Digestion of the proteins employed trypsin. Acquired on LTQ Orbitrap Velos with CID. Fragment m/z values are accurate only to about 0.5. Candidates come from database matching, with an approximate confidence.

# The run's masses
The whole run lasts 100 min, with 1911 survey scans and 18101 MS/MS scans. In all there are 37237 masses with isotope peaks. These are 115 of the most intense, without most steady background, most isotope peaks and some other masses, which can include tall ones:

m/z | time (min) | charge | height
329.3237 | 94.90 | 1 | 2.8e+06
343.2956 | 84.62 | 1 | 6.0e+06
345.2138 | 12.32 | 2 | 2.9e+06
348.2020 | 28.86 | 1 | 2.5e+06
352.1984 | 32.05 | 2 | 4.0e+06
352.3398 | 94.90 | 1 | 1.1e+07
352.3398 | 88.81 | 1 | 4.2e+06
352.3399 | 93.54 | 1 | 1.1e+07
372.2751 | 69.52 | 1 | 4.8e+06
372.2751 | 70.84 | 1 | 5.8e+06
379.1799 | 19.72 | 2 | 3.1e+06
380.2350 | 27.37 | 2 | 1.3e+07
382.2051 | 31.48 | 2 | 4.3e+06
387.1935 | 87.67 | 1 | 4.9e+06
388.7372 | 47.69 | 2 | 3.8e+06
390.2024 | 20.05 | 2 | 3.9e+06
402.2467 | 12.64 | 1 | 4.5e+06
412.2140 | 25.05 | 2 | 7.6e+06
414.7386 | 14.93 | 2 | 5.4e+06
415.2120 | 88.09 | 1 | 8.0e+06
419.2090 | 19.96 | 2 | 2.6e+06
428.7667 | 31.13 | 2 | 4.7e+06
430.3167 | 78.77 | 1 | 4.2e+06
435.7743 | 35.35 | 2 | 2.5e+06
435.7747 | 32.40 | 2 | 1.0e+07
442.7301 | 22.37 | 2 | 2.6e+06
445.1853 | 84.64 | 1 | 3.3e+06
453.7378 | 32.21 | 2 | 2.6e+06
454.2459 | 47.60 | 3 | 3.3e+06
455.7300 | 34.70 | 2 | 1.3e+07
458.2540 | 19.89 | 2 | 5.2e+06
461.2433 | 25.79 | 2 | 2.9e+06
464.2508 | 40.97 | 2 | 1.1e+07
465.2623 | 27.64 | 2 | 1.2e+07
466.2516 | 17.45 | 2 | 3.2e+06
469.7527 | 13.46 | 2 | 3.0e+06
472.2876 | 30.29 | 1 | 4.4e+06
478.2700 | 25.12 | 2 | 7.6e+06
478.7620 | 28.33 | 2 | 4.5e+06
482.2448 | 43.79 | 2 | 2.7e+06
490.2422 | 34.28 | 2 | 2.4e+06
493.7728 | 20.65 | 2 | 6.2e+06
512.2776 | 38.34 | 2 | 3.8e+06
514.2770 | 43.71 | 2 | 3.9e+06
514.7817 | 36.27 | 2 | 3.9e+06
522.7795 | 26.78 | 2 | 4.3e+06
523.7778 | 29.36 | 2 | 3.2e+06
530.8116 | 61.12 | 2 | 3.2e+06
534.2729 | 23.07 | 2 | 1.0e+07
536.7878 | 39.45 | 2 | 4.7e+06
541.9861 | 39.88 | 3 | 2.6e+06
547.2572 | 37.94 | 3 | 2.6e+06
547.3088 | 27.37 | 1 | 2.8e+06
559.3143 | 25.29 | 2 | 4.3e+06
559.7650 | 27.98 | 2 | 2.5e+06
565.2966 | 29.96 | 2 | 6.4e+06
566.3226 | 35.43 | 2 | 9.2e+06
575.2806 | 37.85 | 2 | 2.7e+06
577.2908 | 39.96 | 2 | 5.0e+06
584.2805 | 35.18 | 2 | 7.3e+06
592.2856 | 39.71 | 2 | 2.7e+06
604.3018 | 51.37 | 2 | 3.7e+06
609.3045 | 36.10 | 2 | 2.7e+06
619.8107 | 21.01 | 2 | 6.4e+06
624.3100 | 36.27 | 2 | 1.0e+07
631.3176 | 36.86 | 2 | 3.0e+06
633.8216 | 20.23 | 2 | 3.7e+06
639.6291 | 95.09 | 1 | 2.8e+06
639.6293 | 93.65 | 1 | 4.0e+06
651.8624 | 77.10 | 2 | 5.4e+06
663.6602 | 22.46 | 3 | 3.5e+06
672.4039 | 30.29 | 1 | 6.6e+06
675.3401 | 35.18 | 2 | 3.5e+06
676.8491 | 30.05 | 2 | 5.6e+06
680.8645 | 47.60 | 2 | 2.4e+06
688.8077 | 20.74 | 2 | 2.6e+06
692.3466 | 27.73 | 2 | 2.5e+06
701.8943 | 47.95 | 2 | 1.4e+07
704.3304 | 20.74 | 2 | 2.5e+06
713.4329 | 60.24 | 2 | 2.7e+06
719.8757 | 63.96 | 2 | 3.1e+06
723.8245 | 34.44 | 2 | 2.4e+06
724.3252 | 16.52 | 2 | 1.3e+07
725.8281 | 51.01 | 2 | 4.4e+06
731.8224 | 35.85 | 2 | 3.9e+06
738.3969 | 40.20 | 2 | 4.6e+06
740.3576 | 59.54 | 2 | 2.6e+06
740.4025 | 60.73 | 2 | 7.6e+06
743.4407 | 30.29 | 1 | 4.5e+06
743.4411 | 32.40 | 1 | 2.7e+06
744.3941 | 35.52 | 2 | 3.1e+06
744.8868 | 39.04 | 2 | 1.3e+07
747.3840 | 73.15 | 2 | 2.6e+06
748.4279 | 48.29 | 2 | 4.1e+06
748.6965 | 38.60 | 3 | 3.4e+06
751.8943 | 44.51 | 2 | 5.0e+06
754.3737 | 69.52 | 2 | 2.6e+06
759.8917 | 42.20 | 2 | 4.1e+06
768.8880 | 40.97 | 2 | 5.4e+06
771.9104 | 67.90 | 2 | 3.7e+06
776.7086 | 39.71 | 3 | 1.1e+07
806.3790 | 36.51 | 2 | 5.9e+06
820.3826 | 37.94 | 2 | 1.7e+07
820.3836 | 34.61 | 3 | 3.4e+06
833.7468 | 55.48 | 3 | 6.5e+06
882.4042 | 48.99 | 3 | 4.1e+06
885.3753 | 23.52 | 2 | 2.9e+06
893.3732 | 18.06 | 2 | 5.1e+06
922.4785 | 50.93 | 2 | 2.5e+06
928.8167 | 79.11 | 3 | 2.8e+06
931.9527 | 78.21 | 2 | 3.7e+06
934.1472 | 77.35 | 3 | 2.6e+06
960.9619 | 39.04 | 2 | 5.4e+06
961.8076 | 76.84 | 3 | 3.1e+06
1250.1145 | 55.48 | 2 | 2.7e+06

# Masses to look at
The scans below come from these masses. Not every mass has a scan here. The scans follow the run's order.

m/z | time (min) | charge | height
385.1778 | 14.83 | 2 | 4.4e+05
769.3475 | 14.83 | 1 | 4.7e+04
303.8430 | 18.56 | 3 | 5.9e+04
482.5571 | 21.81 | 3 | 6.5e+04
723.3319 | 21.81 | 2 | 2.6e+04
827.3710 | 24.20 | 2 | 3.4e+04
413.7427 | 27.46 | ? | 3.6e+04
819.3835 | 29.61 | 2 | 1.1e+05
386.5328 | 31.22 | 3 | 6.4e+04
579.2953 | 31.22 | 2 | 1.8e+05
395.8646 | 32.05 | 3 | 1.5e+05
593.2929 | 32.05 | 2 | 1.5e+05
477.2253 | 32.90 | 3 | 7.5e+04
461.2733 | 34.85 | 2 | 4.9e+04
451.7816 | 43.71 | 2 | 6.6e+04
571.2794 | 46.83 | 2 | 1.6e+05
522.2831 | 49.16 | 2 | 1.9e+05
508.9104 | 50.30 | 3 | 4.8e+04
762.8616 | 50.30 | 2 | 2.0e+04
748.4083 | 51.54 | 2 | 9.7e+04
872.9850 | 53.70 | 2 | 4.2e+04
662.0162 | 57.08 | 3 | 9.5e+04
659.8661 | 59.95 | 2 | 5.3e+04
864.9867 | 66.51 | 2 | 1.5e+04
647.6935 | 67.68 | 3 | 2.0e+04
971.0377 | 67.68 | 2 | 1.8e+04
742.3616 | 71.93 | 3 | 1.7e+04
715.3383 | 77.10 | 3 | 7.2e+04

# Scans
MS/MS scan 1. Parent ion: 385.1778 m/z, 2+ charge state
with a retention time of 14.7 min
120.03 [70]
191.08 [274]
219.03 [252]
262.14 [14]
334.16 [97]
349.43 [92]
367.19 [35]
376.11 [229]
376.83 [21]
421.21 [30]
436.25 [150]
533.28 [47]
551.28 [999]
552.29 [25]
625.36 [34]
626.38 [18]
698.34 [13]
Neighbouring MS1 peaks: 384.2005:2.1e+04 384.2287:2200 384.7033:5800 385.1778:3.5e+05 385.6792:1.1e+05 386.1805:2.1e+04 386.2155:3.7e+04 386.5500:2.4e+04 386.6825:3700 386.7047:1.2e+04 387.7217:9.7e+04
Peak labels:
  262.14 y2 +SR
  436.25 y4 +SS
  551.28 y5 +D
  698.34 y6 +F
  334.16 b3 +AFD
  421.21 b4 +S
  533.28 y5-H2O
  191.08 a2
  219.03 b2 or y4(2+)
  376.11 precursor-H2O(2+)
  120.03 F immonium
  552.29 y5 M+1
What it could be:
1. AFDSSSR (0.99)

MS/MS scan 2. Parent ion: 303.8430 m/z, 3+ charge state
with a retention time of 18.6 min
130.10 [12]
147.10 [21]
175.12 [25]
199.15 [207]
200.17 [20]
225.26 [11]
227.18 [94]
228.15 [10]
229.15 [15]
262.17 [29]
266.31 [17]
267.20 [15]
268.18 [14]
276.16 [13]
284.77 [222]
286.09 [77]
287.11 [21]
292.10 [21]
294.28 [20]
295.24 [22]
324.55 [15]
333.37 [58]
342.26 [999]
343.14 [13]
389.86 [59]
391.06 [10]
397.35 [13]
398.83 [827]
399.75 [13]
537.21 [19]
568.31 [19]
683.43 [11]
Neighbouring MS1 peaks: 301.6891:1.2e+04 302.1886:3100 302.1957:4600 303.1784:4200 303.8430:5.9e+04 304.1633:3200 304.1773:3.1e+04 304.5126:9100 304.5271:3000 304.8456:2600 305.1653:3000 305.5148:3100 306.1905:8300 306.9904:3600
Peak labels:
  147.10 y1 +K
  568.31 y5
  284.77 y5(2+)
  398.83 y7(2+) +ID
  227.18 b2 +II
  333.37 y6-H2O(2+)
  389.86 y7-H2O(2+)
  199.15 a2 or y3(2+)
  342.26 y6(2+) or b3
What it could be:
1. IIDGNLHK (0.99)

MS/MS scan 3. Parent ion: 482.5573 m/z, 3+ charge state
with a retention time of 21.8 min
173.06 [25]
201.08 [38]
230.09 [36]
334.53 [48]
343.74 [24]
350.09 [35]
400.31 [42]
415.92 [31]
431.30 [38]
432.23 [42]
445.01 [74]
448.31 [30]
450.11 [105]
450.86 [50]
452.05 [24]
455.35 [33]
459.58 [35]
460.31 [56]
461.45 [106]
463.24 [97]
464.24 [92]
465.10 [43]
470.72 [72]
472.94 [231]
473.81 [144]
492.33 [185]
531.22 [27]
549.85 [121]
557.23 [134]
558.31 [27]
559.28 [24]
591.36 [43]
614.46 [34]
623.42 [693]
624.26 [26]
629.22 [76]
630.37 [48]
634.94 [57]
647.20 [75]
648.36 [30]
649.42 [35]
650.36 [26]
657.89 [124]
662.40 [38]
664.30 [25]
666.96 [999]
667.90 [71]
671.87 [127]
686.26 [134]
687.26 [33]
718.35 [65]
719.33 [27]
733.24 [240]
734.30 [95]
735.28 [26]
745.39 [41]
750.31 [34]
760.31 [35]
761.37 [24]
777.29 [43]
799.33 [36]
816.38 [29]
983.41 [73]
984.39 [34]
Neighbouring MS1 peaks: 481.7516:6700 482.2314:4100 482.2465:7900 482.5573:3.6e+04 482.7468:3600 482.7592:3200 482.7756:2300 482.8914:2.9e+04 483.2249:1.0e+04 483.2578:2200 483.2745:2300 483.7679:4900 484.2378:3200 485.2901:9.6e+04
Peak labels:
  557.23 y5
  686.26 y6 +E
  343.74 y6(2+)
  799.33 y7 +I
  400.31 y7(2+)
  983.41 y9 +PS
  492.33 y9(2+)
  549.85 y10(2+) +D
  623.42 y11(2+) +M[Oxidation]
  666.96 y12(2+) +S
  201.08 b2 +IS
  463.24 b4 +M[Oxidation]D
  647.20 b6 +PS
  760.31 b7 +I
  657.89 y12-H2O(2+)
  629.22 b6-H2O
  173.06 a2
  558.31 y5 M+1
  648.36 b6 M+1
  687.26 y6 M+1
  984.39 y9 M+1
What it could be:
1. ISM[Oxidation]DPSIEGTHDK (0.99)

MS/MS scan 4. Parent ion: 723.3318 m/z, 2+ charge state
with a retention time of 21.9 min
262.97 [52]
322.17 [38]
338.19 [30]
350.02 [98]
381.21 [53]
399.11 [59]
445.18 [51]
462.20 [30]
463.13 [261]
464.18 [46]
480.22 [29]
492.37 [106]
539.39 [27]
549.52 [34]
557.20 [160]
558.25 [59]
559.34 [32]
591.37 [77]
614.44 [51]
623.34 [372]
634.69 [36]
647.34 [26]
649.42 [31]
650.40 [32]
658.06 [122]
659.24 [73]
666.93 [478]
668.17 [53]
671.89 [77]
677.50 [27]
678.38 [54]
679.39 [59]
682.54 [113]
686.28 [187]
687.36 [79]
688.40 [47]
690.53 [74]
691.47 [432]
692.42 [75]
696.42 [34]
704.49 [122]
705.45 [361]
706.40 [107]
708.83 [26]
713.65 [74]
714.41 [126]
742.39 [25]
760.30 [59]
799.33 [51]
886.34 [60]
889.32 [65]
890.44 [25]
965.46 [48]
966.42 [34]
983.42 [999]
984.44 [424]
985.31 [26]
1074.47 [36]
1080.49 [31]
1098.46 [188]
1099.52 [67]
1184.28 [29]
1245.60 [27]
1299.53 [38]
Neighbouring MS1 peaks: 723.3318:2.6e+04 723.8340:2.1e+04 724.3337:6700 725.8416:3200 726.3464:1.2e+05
The same neutral mass as scan 3, at another charge and at about the same time. Recurring here: that scan's b7, y5, y6, y7, y9, y9(2+), y11(2+) and y12(2+).
Peak labels:
  399.11 y3 +HDK
  557.20 y5 +GT
  686.28 y6 +E
  799.33 y7 +I
  886.34 y8 +S
  983.42 y9 +P
  492.37 y9(2+)
  1098.46 y10 +D
  1245.60 y11 +M[Oxidation]
  623.34 y11(2+)
  666.93 y12(2+) +S
  463.13 b4
  647.34 b6 +PS
  760.30 b7 +I
  889.32 b8 +E
  1299.53 b12
  381.21 y3-H2O
  965.46 y9-H2O
  1080.49 y10-H2O
  445.18 b4-H2O
  742.39 b7-H2O
  714.41 precursor-H2O(2+)
  464.18 b4 M+1
  558.25 y5 M+1
  687.36 y6 M+1
  890.44 b8 M+1
  984.44 y9 M+1
  1099.52 y10 M+1
What it could be:
1. ISM[Oxidation]DPSIEGTHDK (0.99)

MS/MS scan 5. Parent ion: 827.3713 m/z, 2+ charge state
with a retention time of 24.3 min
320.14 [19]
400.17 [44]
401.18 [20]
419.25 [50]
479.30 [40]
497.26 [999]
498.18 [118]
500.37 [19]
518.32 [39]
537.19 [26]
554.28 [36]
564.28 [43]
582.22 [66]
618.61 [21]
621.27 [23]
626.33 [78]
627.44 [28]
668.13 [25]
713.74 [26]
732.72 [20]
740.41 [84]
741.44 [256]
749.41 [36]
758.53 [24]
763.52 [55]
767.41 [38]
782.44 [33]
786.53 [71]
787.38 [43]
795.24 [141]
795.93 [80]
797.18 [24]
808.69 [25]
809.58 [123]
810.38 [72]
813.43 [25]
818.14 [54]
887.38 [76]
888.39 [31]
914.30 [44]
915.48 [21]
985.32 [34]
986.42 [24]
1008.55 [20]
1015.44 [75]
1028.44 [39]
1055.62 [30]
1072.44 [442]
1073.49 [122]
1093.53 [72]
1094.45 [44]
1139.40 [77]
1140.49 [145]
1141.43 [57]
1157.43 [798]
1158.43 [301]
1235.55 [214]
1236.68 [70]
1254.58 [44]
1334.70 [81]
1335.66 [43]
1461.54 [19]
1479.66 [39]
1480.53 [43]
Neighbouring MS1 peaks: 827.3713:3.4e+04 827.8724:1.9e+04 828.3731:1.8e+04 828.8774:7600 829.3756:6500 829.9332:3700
Peak labels:
  400.17 y4
  497.26 y5 +P
  626.33 y6 +E
  740.41 y7 +N
  887.38 y8 +M[Oxidation]
  1015.44 y9 +Q
  1072.44 y10 +G
  1235.55 y11 +Y
  1334.70 y12 +V
  741.44 y13(2+) +M[Oxidation]
  320.14 b3 +TAM[Oxidation]
  419.25 b4 +V
  582.22 b5 +Y
  767.41 b7 +GQ
  914.30 b8 +M[Oxidation]
  1028.44 b9 +N
  1157.43 b10 +E
  1254.58 b11 +P
  1479.66 b14 +PGA
  479.30 y5-H2O
  564.28 b5-H2O
  621.27 b6-H2O
  749.41 b7-H2O
  1139.40 b10-H2O
  1140.49 b10-NH3
  1461.54 b14-H2O
  554.28 a5
  498.18 y5 M+1
  627.44 y6 M+1
  888.39 y8 M+1
  915.48 b8 M+1
  1073.49 y10 M+1
  1141.43 b10-NH3 M+1
  1158.43 b10 M+1
  1236.68 y11 M+1
  1335.66 y12 M+1
  1480.53 b14 M+1
What it could be:
1. TAM[Oxidation]VYGQM[Oxidation]NEPPGAR (0.99)

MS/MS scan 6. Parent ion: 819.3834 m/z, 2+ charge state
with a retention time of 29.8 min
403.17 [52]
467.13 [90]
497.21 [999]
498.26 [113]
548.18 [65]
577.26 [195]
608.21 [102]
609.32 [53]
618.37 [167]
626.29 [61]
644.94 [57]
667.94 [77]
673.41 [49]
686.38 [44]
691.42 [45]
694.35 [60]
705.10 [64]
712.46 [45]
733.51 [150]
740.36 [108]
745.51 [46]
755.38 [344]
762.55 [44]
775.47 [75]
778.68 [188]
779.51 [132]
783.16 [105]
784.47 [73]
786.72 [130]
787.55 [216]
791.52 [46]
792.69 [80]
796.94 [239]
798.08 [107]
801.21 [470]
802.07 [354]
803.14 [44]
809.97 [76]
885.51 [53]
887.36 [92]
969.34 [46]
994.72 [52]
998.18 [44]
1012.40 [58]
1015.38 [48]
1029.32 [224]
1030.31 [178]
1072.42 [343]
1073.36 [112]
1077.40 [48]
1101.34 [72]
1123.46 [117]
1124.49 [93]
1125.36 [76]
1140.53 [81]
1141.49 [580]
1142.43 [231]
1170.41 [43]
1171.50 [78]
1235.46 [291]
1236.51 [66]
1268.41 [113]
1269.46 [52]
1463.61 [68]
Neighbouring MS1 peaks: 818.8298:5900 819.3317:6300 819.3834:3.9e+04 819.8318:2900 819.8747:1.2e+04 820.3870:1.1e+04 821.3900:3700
Against scan 5, this peptide measures about 15.98 Da lighter. The peaks in common include that scan's y5, y6, y7, y8, y9, y10 and y11. Shifted by that mass, divided by the ion's charge: scan 5's b4 to 403.17, b9 to 1012.40, b10 to 1141.49, b14 to 1463.61, y13(2+) to 733.51.
Peak labels:
  497.21 y5
  626.29 y6 +E
  740.36 y7 +N
  887.36 y8 +M[Oxidation]
  1015.38 y9 +Q
  1072.42 y10 +G
  1235.46 y11 +Y
  618.37 y11(2+)
  667.94 y12(2+) +V
  733.51 y13(2+) +M
  403.17 b4
  1012.40 b9
  1141.49 b10 +E
  1463.61 b14
  608.21 y6-H2O
  548.18 b5-H2O
  1123.46 b10-H2O
  498.26 y5 M+1
  1073.36 y10 M+1
  1124.49 b10-H2O M+1
  1142.43 b10 M+1
  1236.51 y11 M+1
What it could be:
1. TAMVYGQM[Oxidation]NEPPGAR (0.90)

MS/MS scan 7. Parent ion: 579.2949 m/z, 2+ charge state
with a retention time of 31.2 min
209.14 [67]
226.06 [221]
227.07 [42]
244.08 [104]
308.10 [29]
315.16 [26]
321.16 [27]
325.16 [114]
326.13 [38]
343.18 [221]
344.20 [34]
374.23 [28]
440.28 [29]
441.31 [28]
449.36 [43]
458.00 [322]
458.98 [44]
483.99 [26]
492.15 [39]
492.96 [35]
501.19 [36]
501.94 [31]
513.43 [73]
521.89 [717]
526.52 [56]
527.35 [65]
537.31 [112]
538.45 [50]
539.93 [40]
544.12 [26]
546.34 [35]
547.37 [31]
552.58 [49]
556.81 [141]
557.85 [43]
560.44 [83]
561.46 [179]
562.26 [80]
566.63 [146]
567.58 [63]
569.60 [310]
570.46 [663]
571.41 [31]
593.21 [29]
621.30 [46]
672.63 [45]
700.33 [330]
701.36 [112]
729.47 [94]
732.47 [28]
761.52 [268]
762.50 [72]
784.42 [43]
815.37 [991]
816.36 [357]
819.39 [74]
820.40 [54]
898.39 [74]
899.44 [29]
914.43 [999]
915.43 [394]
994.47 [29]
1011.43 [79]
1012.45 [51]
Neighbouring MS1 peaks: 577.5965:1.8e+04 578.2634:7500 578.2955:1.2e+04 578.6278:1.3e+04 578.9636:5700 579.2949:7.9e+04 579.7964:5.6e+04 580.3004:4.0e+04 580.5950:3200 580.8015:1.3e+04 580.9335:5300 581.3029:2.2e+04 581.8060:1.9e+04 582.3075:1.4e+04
Peak labels:
  374.23 y3 +NIK
  537.31 y4 +Y
  700.33 y5 +Y
  815.37 y6 +D
  914.43 y7 +V
  458.00 y7(2+)
  521.89 y8(2+) +K
  244.08 b2 +DK
  343.18 b3 +V
  621.30 b5 +DY
  784.42 b6 +Y
  898.39 b7 +N
  1011.43 b8 +I
  226.06 b2-H2O
  325.16 b3-H2O
  440.28 b4-H2O
  994.47 b8-NH3
  315.16 a3
  593.21 a5
  570.46 precursor-H2O(2+)
  538.45 y4 M+1
  701.36 y5 M+1
  816.36 y6 M+1
  899.44 b7 M+1
  915.43 y7 M+1
  1012.45 b8 M+1
What it could be:
1. DKVDYYNIK (0.99)

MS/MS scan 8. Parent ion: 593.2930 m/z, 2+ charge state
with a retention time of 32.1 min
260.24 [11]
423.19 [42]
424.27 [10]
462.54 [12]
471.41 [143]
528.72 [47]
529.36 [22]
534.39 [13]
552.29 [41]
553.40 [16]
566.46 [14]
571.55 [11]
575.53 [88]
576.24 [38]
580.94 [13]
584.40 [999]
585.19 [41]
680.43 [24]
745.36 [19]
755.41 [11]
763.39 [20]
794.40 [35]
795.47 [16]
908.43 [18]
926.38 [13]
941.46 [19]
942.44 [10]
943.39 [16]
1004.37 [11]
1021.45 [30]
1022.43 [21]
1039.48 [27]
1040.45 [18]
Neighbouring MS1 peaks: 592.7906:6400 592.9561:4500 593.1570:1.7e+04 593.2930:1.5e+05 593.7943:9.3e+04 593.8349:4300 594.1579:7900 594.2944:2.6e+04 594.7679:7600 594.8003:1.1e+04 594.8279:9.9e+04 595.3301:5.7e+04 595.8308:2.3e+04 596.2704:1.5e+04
Peak labels:
  260.24 y2 +LK
  423.19 y3 +Y
  552.29 y4 +E
  680.43 y5 +K
  794.40 y6 +N
  471.41 y7(2+) +F
  528.72 y8(2+) +D
  926.38 b7
  1021.45 b8-H2O
  584.40 precursor-H2O(2+)
  424.27 y3 M+1
  553.40 y4 M+1
  795.47 y6 M+1
What it could be:
1. EDFNKEYLK (0.99)

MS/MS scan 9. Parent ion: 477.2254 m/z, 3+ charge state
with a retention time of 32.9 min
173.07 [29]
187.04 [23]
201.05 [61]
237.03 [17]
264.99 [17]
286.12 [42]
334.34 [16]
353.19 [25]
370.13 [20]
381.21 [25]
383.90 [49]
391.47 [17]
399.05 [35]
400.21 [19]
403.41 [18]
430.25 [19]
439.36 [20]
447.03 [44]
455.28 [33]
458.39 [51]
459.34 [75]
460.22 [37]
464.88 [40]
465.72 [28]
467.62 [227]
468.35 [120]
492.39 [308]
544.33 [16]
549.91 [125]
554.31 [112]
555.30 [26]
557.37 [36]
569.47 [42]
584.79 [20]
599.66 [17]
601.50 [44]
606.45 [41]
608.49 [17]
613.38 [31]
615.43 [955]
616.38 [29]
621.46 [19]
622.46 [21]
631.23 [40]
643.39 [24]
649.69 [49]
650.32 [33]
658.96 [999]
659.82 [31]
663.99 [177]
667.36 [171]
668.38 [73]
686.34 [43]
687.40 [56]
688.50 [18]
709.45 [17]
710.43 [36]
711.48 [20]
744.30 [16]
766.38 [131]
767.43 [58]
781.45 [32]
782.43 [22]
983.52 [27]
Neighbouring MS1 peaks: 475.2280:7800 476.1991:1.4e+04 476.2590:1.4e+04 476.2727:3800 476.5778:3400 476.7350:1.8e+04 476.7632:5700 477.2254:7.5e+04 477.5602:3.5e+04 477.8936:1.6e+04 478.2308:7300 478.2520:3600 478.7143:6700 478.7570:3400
Compared with scan 4, this peptide measures about 15.99 Da lighter. Recurring here: scan 4's y3, y5, y6, y9 and y9(2+). Moved by the same mass, divided by the ion's charge: scan 4's b4 to 447.03, b6 to 631.23, b7 to 744.30, y11(2+) to 615.43, y12(2+) to 658.96.
Peak labels:
  399.05 y3 +HDK
  557.37 y5 +GT
  686.34 y6 +E
  983.52 y9 +PSI
  492.39 y9(2+)
  549.91 y10(2+) +D
  615.43 y11(2+) +M
  658.96 y12(2+) +S
  201.05 b2 +IS
  447.03 b4 +MD
  631.23 b6 +PS
  744.30 b7 +I
  584.79 b11(2+)
  381.21 y3-H2O
  173.07 a2
What it could be:
1. ISMDPSIEGTHDK (0.99)

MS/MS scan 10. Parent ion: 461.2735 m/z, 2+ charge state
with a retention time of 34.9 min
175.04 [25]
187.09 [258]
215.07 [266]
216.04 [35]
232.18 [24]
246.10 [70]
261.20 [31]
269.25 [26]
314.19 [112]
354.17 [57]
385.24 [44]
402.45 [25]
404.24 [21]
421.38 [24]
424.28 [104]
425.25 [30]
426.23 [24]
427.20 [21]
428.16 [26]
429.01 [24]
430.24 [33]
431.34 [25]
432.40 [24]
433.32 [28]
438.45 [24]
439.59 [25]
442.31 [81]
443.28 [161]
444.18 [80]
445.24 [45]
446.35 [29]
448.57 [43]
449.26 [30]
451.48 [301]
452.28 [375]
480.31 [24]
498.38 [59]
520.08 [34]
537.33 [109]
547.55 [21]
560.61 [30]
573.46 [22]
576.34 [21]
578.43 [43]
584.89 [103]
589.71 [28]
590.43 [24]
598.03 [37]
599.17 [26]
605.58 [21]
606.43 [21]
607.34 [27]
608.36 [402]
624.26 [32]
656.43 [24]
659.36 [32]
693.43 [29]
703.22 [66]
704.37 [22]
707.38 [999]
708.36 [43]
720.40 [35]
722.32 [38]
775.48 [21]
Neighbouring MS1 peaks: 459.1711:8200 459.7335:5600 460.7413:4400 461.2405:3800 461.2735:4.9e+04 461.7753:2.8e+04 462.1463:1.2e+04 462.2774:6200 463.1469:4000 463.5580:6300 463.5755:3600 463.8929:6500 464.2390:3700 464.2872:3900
Peak labels:
  261.20 y2 +NK
  424.28 y3 +Y
  537.33 y4 +I
  608.36 y5 +A
  707.38 y6 +V
  215.07 b2 +TL
  314.19 b3 +V
  385.24 b4 +A
  498.38 b5 +I
  775.48 b7 +YN
  480.31 b5-H2O
  187.09 a2
  452.28 precursor-H2O(2+)
  425.25 y3 M+1
  708.36 y6 M+1
What it could be:
1. TLVAIYNK (0.99)

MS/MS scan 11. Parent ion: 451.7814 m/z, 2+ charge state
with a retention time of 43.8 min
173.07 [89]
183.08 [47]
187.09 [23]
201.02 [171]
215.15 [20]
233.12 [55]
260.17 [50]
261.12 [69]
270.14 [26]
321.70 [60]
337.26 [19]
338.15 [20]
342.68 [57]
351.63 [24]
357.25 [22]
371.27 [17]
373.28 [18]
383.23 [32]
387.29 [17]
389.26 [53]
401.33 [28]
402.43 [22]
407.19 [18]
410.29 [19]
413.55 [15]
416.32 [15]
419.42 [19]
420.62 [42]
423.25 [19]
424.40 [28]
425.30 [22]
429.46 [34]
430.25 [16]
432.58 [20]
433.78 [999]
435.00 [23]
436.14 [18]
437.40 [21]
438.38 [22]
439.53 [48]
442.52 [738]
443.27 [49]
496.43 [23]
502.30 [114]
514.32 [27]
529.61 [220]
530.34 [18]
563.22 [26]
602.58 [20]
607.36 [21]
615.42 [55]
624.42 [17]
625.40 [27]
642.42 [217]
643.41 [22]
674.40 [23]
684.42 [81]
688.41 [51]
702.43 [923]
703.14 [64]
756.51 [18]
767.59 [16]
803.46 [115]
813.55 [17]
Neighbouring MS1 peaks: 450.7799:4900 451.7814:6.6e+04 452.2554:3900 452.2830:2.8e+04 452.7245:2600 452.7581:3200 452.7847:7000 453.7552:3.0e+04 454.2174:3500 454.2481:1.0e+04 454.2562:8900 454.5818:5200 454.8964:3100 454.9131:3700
Peak labels:
  502.30 y4
  615.42 y5 +L
  702.43 y6 +S
  201.02 b2 +SL
  401.33 b4 +SL
  684.42 y6-H2O
  183.08 b2-H2O
  270.14 b3-H2O
  383.23 b4-H2O
  625.40 b6-H2O
  173.07 a2
  442.52 precursor-H2O(2+)
What it could be:
1. SLSLELLK (0.90)

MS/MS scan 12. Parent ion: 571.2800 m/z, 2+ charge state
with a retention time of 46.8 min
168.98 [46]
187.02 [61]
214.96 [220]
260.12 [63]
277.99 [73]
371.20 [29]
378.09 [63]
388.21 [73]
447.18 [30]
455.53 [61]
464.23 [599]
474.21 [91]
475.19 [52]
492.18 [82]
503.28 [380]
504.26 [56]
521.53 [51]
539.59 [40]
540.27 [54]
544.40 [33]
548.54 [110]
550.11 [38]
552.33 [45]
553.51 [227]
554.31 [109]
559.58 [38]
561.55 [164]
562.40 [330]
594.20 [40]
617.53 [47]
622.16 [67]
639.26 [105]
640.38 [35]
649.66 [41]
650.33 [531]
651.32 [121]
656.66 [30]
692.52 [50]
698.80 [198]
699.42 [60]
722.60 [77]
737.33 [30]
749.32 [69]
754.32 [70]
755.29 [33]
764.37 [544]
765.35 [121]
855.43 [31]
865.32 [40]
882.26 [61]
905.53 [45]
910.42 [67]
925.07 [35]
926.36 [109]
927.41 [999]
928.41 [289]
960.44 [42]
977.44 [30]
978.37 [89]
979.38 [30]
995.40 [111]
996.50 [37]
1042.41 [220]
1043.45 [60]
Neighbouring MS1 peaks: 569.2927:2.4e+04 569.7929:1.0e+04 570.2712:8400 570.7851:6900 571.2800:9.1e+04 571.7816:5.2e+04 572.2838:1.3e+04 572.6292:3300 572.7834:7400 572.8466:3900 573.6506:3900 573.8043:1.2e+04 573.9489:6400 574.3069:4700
Peak labels:
  260.12 y2 +IK
  388.21 y3 +Q
  503.28 y4 +D
  650.33 y5 +F
  764.37 y6 +N
  927.41 y7 +Y
  464.23 y7(2+)
  1042.41 y8 +D
  214.96 b2 +VD
  378.09 b3 +Y
  492.18 b4 +N
  639.26 b5 +F
  754.32 b6 +D
  882.26 b7 +Q
  995.40 b8 +I
  371.20 y3-NH3
  910.42 y7-NH3
  474.21 b4-H2O
  622.16 b5-NH3
  737.33 b6-NH3
  865.32 b7-NH3
  977.44 b8-H2O
  978.37 b8-NH3
  187.02 a2
  562.40 precursor-H2O(2+)
  504.26 y4 M+1
  640.38 b5 M+1
  651.32 y5 M+1
  755.29 b6 M+1
  765.35 y6 M+1
  928.41 y7 M+1
  979.38 b8-NH3 M+1
  996.50 b8 M+1
  1043.45 y8 M+1
What it could be:
1. VDYNFDQIK (0.99)

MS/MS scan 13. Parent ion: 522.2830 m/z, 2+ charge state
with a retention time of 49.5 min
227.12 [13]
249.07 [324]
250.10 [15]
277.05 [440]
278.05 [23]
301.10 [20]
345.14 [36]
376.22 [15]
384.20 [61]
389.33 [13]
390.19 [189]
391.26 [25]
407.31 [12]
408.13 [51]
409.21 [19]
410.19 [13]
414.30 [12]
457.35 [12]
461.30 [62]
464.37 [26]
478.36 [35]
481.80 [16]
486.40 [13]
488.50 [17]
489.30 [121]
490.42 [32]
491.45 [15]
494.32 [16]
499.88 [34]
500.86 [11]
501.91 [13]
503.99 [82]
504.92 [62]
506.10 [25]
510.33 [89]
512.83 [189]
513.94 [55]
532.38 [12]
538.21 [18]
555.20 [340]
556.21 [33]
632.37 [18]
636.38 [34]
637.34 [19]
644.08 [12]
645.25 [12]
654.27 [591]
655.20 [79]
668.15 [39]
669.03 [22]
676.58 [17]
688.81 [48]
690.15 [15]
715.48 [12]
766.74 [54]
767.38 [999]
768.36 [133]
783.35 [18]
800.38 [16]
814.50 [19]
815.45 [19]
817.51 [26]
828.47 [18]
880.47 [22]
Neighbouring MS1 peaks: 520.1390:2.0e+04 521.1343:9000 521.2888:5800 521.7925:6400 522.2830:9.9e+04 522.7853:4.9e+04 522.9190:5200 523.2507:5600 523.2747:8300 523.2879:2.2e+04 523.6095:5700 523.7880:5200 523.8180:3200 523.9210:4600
Peak labels:
  408.13 y3 +M[Oxidation]NK
  555.20 y4 +F
  654.27 y5 +V
  767.38 y6 +I
  384.20 y6(2+)
  277.05 b2 +YL
  390.19 b3 +I
  489.30 b4 +V
  636.38 b5 +F
  249.07 a2
  461.30 a4
  391.26 b3 M+1
  409.21 y3 M+1
  490.42 b4 M+1
  556.21 y4 M+1
  655.20 y5 M+1
  768.36 y6 M+1
What it could be:
1. YLIVFM[Oxidation]NK (0.99)

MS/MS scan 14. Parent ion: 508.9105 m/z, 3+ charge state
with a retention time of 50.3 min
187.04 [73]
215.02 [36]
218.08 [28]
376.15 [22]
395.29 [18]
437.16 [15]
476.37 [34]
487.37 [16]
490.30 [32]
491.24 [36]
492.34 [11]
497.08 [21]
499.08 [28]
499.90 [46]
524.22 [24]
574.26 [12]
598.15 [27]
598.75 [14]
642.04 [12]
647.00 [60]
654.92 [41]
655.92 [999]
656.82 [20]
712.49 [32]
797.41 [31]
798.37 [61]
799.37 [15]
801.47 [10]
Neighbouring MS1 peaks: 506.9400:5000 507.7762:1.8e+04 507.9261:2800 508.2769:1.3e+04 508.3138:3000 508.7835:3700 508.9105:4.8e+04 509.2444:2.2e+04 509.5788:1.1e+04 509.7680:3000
Peak labels:
  524.22 y4
  476.37 y8(2+)
  598.15 y10(2+) +DE
  655.92 y11(2+) +D
  712.49 y12(2+) +I
  215.02 b2 +TI
  797.41 b7-H2O
  798.37 b7-NH3
  187.04 a2
  799.37 b7-NH3 M+1
What it could be:
1. TIDDELKDASFDR (0.99)

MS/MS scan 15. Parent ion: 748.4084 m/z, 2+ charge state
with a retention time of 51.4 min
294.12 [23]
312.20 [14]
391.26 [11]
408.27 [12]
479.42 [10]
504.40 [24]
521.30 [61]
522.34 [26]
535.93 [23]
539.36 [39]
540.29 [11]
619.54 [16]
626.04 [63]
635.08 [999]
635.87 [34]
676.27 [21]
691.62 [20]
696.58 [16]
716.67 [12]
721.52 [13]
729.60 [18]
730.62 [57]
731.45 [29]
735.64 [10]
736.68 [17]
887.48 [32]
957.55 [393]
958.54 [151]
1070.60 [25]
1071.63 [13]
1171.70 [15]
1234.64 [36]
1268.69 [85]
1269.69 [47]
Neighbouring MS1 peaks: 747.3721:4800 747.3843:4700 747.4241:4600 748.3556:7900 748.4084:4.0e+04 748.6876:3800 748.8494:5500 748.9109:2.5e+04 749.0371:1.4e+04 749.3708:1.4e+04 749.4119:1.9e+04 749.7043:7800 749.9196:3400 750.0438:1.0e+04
Peak labels:
  676.27 y6
  957.55 y9 +PIA
  1070.60 y10 +L
  535.93 y10(2+)
  1268.69 y12 +PT
  635.08 y12(2+)
  539.36 b5
  408.27 b4-H2O
  521.30 b5-H2O
  540.29 b5 M+1
  958.54 y9 M+1
  1071.63 y10 M+1
  1269.69 y12 M+1
What it could be:
1. NLPTLPIANSDNVK (0.90)

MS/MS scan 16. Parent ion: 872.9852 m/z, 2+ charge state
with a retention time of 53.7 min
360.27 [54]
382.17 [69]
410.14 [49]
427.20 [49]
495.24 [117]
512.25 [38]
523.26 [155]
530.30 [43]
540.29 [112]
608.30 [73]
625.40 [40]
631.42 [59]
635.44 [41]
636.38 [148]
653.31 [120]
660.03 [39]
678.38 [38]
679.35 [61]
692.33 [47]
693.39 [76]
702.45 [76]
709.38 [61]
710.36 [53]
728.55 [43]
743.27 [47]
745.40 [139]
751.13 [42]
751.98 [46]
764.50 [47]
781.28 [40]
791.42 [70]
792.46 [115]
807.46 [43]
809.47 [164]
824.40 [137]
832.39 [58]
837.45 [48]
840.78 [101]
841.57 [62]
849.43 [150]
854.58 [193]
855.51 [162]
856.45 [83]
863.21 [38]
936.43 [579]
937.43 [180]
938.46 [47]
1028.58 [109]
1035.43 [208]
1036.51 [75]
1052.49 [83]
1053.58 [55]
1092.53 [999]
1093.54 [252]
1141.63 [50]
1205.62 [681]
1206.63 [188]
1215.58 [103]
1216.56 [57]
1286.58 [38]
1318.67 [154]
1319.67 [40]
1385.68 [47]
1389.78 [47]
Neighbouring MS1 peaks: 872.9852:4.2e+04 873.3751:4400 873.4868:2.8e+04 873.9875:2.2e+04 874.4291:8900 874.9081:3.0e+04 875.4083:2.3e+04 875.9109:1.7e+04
Peak labels:
  360.27 y4
  530.30 y6 +AV
  631.42 y7 +T
  702.45 y8 +A
  849.43 y9 +M[Oxidation]
  936.43 y10 +S
  1035.43 y11 +V
  1092.53 y12 +G
  1205.62 y13 +L
  1318.67 y14 +I
  1389.78 y15 +A
  427.20 b5
  540.29 b6 +I
  653.31 b7 +L
  710.36 b8 +G
  809.47 b9 +V
  1215.58 b13
  1286.58 b14 +A
  1385.68 b15 +V
  832.39 y9-NH3
  410.14 b5-NH3
  523.26 b6-NH3
  635.44 b7-H2O
  636.38 b7-NH3
  692.33 b8-H2O
  693.39 b8-NH3
  791.42 b9-H2O
  792.46 b9-NH3
  625.40 a7
  937.43 y10 M+1
  1036.51 y11 M+1
  1093.54 y12 M+1
  1206.63 y13 M+1
  1216.56 b13 M+1
  1319.67 y14 M+1
What it could be:
1. LGANAILGVSM[Oxidation]ATAVAAAK (0.99)

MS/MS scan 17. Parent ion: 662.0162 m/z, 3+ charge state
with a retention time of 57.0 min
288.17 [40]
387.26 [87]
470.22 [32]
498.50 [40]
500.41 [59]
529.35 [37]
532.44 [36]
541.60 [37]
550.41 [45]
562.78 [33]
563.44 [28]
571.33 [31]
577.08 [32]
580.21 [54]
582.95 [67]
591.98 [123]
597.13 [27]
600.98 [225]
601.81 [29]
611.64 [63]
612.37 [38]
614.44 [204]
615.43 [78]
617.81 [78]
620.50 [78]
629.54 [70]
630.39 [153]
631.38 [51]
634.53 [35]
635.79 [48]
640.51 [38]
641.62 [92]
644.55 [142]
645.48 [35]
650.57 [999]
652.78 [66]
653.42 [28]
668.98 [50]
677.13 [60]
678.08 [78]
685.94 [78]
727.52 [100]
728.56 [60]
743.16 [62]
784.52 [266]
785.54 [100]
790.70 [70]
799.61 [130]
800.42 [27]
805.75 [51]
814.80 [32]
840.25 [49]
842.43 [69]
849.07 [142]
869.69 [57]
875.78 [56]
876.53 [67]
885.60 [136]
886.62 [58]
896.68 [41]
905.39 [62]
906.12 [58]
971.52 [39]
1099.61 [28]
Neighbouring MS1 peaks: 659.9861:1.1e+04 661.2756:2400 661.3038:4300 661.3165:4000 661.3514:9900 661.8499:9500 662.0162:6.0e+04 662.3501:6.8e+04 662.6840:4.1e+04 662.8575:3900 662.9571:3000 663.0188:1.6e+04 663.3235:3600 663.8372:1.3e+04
Peak labels:
  288.17 y2 +LR
  387.26 y3 +V
  500.41 y4 +I
  614.44 y5 +N
  727.52 y6 +I
  784.52 y7 +G
  885.60 y8 +T
  678.08 y12(2+)
  529.35 b5
  630.39 b6 +T
  842.43 b8 +PD
  971.52 b9 +E
  1099.61 b10 +Q
  550.41 b10(2+)
  600.98 b11(2+) +T
  685.94 b13(2+) +GI
  799.61 b15(2+) +NI
  849.07 b16(2+) +V
  612.37 b6-H2O
  591.98 b11-H2O(2+)
  615.43 y5 M+1
  631.38 b6 M+1
  785.54 y7 M+1
  886.62 y8 M+1
What it could be:
1. DLKGDTPDEQTGINIVLR (0.99)

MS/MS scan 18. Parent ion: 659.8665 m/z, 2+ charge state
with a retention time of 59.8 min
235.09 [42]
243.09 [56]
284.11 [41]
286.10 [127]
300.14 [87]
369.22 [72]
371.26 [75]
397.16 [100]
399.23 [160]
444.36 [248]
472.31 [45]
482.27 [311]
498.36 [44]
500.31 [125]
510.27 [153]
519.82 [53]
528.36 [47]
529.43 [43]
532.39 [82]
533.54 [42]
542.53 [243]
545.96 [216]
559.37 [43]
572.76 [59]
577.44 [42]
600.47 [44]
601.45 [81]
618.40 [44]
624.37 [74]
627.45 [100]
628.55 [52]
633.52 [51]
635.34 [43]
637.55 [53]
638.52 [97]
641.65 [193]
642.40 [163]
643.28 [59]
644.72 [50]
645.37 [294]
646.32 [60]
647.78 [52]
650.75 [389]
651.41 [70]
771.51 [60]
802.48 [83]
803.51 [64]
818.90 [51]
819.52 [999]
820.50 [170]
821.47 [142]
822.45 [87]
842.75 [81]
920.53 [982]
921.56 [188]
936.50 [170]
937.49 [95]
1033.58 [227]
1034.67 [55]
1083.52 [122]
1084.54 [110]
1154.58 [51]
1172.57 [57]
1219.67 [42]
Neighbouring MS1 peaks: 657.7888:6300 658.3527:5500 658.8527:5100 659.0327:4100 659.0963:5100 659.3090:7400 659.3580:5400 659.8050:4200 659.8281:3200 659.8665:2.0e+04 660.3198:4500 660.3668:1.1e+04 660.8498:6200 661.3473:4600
Peak labels:
  444.36 y4
  559.37 y5 +D
  819.52 y7 +YP
  920.53 y8 +T
  1033.58 y9 +L
  1219.67 y11 +GE
  286.10 b3 +VGE
  399.23 b4 +L
  500.31 b5 +T
  1172.57 b11
  243.09 y2-NH3
  802.48 y7-NH3
  601.45 y11-H2O(2+)
  482.27 b5-H2O
  645.37 b6-H2O
  1154.58 b11-H2O
  371.26 a4
  472.31 a5
  635.34 a6
  650.75 precursor-H2O(2+)
  646.32 b6-H2O M+1
  820.50 y7 M+1
  921.56 y8 M+1
  1034.67 y9 M+1
What it could be:
1. VGELTYPDALLK (0.99)

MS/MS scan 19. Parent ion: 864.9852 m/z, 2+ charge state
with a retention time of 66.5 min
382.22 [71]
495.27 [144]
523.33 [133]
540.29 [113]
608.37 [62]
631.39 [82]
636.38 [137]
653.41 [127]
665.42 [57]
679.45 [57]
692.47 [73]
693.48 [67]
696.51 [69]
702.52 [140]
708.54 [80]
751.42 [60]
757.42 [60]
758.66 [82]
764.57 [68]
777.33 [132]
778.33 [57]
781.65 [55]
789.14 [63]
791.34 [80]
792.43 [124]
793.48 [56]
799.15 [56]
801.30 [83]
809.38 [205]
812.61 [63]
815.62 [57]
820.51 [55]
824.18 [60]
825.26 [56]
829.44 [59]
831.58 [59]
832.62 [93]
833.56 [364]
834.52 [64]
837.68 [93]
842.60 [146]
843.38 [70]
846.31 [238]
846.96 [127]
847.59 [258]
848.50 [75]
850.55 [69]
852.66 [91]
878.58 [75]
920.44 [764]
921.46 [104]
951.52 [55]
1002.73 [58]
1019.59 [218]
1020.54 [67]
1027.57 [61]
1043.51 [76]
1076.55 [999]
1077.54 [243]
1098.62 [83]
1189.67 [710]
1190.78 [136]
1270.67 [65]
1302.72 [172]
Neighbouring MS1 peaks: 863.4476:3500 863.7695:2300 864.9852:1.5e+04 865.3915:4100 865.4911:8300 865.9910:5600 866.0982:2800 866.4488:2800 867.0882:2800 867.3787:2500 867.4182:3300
Compared with scan 16, this peptide measures about 16.00 Da lighter. Shared peaks include scan 16's b6, b7, b9, y7 and y8. Moved by the same mass: that scan's b14 to 1270.67, y9 to 833.56, y10 to 920.44, y11 to 1019.59, y12 to 1076.55.
Peak labels:
  631.39 y7
  702.52 y8 +A
  833.56 y9 +M
  920.44 y10 +S
  1019.59 y11 +V
  1076.55 y12 +G
  1189.67 y13 +L
  1302.72 y14 +I
  540.29 b6
  653.41 b7 +L
  809.38 b9 +GV
  1027.57 b11 +SM
  1098.62 b12 +A
  1270.67 b14 +TA
  523.33 b6-NH3
  636.38 b7-NH3
  692.47 b8-H2O
  792.43 b9-NH3
  878.58 b10-H2O
  793.48 b9-NH3 M+1
  834.52 y9 M+1
  921.46 y10 M+1
  1020.54 y11 M+1
  1077.54 y12 M+1
  1190.78 y13 M+1
What it could be:
1. LGANAILGVSMATAVAAAK (0.99)

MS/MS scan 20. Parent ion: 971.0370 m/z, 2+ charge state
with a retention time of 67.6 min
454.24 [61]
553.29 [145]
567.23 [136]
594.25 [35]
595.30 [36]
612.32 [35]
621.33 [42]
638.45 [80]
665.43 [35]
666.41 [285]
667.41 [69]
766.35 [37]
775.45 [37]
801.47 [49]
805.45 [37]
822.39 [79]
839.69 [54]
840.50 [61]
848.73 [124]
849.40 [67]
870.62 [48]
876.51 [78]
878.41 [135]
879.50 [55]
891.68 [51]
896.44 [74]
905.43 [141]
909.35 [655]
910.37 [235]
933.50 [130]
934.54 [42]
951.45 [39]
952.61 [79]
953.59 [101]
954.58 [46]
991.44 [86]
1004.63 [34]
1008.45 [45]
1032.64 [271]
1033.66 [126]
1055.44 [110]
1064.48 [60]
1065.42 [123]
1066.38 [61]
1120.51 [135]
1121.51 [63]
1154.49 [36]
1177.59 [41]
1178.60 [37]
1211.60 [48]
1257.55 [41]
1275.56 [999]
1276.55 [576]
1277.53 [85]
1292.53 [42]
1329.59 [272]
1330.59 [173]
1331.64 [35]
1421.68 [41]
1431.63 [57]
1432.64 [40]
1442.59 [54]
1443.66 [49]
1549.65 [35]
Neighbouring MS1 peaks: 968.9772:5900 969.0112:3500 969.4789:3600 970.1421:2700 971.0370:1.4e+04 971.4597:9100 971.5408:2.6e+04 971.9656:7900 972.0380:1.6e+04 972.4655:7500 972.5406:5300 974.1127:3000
Peak labels:
  909.35 y8
  1008.45 y9 +V
  1065.42 y10 +G
  1275.56 y12 +PL
  1431.63 y14 +GV
  801.47 y16(2+) +VA
  567.23 b6
  666.41 b7 +V
  876.51 b9 +PL
  933.50 b10 +G
  1032.64 b11 +V
  991.44 y9-NH3
  1257.55 y12-H2O
  1004.63 a11
  638.45 a7 or y12(2+)
  667.41 b7 M+1
  910.37 y8 M+1
  934.54 b10 M+1
  1033.66 b11 M+1
  1066.38 y10 M+1
  1276.55 y12 M+1
  1432.64 y14 M+1
What it could be:
1. IIIVAGVPLGVPGATNM[Oxidation]M[Oxidation]R (0.95)

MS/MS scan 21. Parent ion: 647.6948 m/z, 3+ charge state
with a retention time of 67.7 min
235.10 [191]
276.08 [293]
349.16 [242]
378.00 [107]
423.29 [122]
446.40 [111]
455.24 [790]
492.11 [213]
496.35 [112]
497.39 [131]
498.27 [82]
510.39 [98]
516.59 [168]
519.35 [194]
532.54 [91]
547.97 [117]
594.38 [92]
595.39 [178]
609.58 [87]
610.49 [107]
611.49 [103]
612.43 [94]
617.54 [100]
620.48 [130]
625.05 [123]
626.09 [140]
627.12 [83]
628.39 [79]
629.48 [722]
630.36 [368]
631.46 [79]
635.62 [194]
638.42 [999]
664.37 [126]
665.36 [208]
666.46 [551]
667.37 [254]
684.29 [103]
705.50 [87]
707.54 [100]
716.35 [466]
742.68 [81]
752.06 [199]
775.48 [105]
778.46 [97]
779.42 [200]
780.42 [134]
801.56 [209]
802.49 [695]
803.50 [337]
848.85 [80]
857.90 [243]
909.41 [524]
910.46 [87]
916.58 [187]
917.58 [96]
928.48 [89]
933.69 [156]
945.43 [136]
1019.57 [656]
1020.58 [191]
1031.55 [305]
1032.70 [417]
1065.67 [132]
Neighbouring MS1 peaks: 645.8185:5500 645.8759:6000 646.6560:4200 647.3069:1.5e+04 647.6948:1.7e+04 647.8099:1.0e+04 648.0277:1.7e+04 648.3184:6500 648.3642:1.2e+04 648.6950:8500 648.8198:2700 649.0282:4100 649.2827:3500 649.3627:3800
Same neutral mass as scan 20, in a different charge state and at about the same time. Recurring here: that scan's b7, b10, b11, y8 and y10.
Peak labels:
  684.29 y5
  909.41 y8 +PGA
  455.24 y8(2+)
  1065.67 y10 +GV
  638.42 y12(2+) +PL
  716.35 y14(2+) +GV
  752.06 y15(2+) +A
  857.90 y17(2+) +IV
  510.39 b5
  666.46 b7 +GV
  933.69 b10 +PLG
  1032.70 b11 +V
  629.48 b14(2+) +PGA
  801.56 y16(2+) or b17-H2O(2+)
  667.37 b7 M+1
  910.46 y8 M+1
What it could be:
1. IIIVAGVPLGVPGATNM[Oxidation]M[Oxidation]R (0.99)

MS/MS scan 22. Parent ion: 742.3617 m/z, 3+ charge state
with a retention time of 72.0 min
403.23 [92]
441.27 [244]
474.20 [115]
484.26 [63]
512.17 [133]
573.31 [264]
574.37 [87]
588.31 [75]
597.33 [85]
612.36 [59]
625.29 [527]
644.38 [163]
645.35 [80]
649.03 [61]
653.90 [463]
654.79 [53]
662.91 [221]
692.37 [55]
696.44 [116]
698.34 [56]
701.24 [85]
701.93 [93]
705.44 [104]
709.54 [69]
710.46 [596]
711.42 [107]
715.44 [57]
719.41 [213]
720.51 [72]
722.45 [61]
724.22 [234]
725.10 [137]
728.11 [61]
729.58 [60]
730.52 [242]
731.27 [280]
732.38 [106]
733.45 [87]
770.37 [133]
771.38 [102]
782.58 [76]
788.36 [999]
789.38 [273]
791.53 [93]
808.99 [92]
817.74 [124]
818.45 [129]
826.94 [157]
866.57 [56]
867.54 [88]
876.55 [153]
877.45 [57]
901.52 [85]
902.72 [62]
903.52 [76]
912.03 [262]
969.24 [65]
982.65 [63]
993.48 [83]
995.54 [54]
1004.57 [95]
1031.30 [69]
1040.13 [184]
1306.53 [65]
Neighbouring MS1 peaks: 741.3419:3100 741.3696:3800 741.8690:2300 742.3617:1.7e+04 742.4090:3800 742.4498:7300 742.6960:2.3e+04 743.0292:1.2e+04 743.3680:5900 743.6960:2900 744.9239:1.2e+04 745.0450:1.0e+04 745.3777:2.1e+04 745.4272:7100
Peak labels:
  403.23 y4
  474.20 y5 +A
  573.31 y6 +V
  644.38 y7 +A
  731.27 y8 +S
  788.36 y9 +G
  901.52 y10 +I
  724.22 y15(2+)
  692.37 b5
  993.48 b8 +SDV
  612.36 b10(2+) +TE
  662.91 b11(2+) +T
  719.41 b12(2+) +I
  791.53 b14(2+) +GS
  826.94 b15(2+) +A
  876.55 b16(2+) +V
  912.03 b17(2+) +A
  1004.57 b19(2+) +NA
  1040.13 b20(2+) +A
  770.37 y9-H2O
  1306.53 b11-H2O
  653.90 b11-H2O(2+)
  710.46 b12-H2O(2+)
  867.54 b16-H2O(2+)
  995.54 b19-H2O(2+)
  574.37 y6 M+1
  645.35 y7 M+1
  732.38 y8 M+1
  789.38 y9 M+1
What it could be:
1. FDWDKSDVTETIGSAVANAAK (0.99)

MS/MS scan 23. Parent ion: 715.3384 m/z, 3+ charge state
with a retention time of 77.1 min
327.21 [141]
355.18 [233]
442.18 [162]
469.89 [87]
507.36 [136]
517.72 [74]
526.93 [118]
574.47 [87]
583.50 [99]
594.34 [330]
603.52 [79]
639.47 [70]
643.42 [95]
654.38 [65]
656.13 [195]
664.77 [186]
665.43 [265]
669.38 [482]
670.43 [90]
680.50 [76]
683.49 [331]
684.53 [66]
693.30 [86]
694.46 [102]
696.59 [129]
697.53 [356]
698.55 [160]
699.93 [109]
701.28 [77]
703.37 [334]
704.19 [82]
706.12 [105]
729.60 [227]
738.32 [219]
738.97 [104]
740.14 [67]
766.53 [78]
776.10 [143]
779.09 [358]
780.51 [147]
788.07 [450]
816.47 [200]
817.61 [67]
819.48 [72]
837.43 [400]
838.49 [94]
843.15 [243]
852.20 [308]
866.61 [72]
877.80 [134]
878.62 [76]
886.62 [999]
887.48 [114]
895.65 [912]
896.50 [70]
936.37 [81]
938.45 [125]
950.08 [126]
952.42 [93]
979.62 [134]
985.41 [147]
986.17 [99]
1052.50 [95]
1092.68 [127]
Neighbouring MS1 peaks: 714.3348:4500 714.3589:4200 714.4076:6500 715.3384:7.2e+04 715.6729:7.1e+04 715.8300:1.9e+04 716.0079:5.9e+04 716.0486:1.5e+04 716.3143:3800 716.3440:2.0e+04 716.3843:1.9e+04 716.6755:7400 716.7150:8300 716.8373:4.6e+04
Peak labels:
  507.36 y4
  594.34 y5 +S
  665.43 y6 +A
  780.51 y7 +D
  837.43 y8 +G
  938.45 y9 +T
  469.89 y9(2+)
  1052.50 y10 +N
  526.93 y10(2+)
  583.50 y11(2+) +L
  664.77 y12(2+) +Y
  738.32 y13(2+) +F
  788.07 y14(2+) +V
  852.20 y15(2+) +Q
  895.65 y16(2+) +S
  355.18 b4
  442.18 b5 +S
  669.38 b7 +QV
  816.47 b8 +F
  979.62 b9 +Y
  1092.68 b10 +L
  654.38 b12(2+) +NT
  776.10 b15(2+) +GDA
  950.08 b18(2+) +SNF
  985.41 b19(2+) +A
  517.72 y10-H2O(2+)
  779.09 y14-H2O(2+)
  886.62 y16-H2O(2+)
  327.21 a4
  670.43 b7 M+1
  817.61 b8 M+1
  838.49 y8 M+1
What it could be:
1. TN[Ammonia-loss]GVSQVFYLNTGDASNFAR (0.65)

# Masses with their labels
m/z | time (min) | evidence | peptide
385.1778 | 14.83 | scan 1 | AFDSSSR
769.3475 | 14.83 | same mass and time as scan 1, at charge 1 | AFDSSSR
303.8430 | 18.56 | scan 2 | IIDGNLHK
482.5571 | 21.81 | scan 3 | ISM[Oxidation]DPSIEGTHDK
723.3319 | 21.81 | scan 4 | ISM[Oxidation]DPSIEGTHDK
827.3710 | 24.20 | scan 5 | TAM[Oxidation]VYGQM[Oxidation]NEPPGAR
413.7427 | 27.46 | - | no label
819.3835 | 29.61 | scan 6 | TAMVYGQM[Oxidation]NEPPGAR
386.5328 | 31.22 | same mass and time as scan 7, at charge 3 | DKVDYYNIK
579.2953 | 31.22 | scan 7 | DKVDYYNIK
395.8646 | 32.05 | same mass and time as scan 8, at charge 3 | EDFNKEYLK
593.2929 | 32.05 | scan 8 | EDFNKEYLK
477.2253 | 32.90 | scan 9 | ISMDPSIEGTHDK
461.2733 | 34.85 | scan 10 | TLVAIYNK
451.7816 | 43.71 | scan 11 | SLSLELLK
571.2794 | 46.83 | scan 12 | VDYNFDQIK
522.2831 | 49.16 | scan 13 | YLIVFM[Oxidation]NK
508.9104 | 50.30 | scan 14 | TIDDELKDASFDR
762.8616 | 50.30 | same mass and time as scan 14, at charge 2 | TIDDELKDASFDR
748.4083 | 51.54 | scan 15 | NLPTLPIANSDNVK
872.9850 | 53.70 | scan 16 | LGANAILGVSM[Oxidation]ATAVAAAK
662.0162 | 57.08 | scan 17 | DLKGDTPDEQTGINIVLR
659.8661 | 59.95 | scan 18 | VGELTYPDALLK
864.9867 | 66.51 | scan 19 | LGANAILGVSMATAVAAAK
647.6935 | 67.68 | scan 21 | IIIVAGVPLGVPGATNM[Oxidation]M[Oxidation]R
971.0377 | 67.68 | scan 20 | IIIVAGVPLGVPGATNM[Oxidation]M[Oxidation]R
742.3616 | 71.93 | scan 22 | FDWDKSDVTETIGSAVANAAK
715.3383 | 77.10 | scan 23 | TN[Ammonia-loss]GVSQVFYLNTGDASNFAR (uncertain)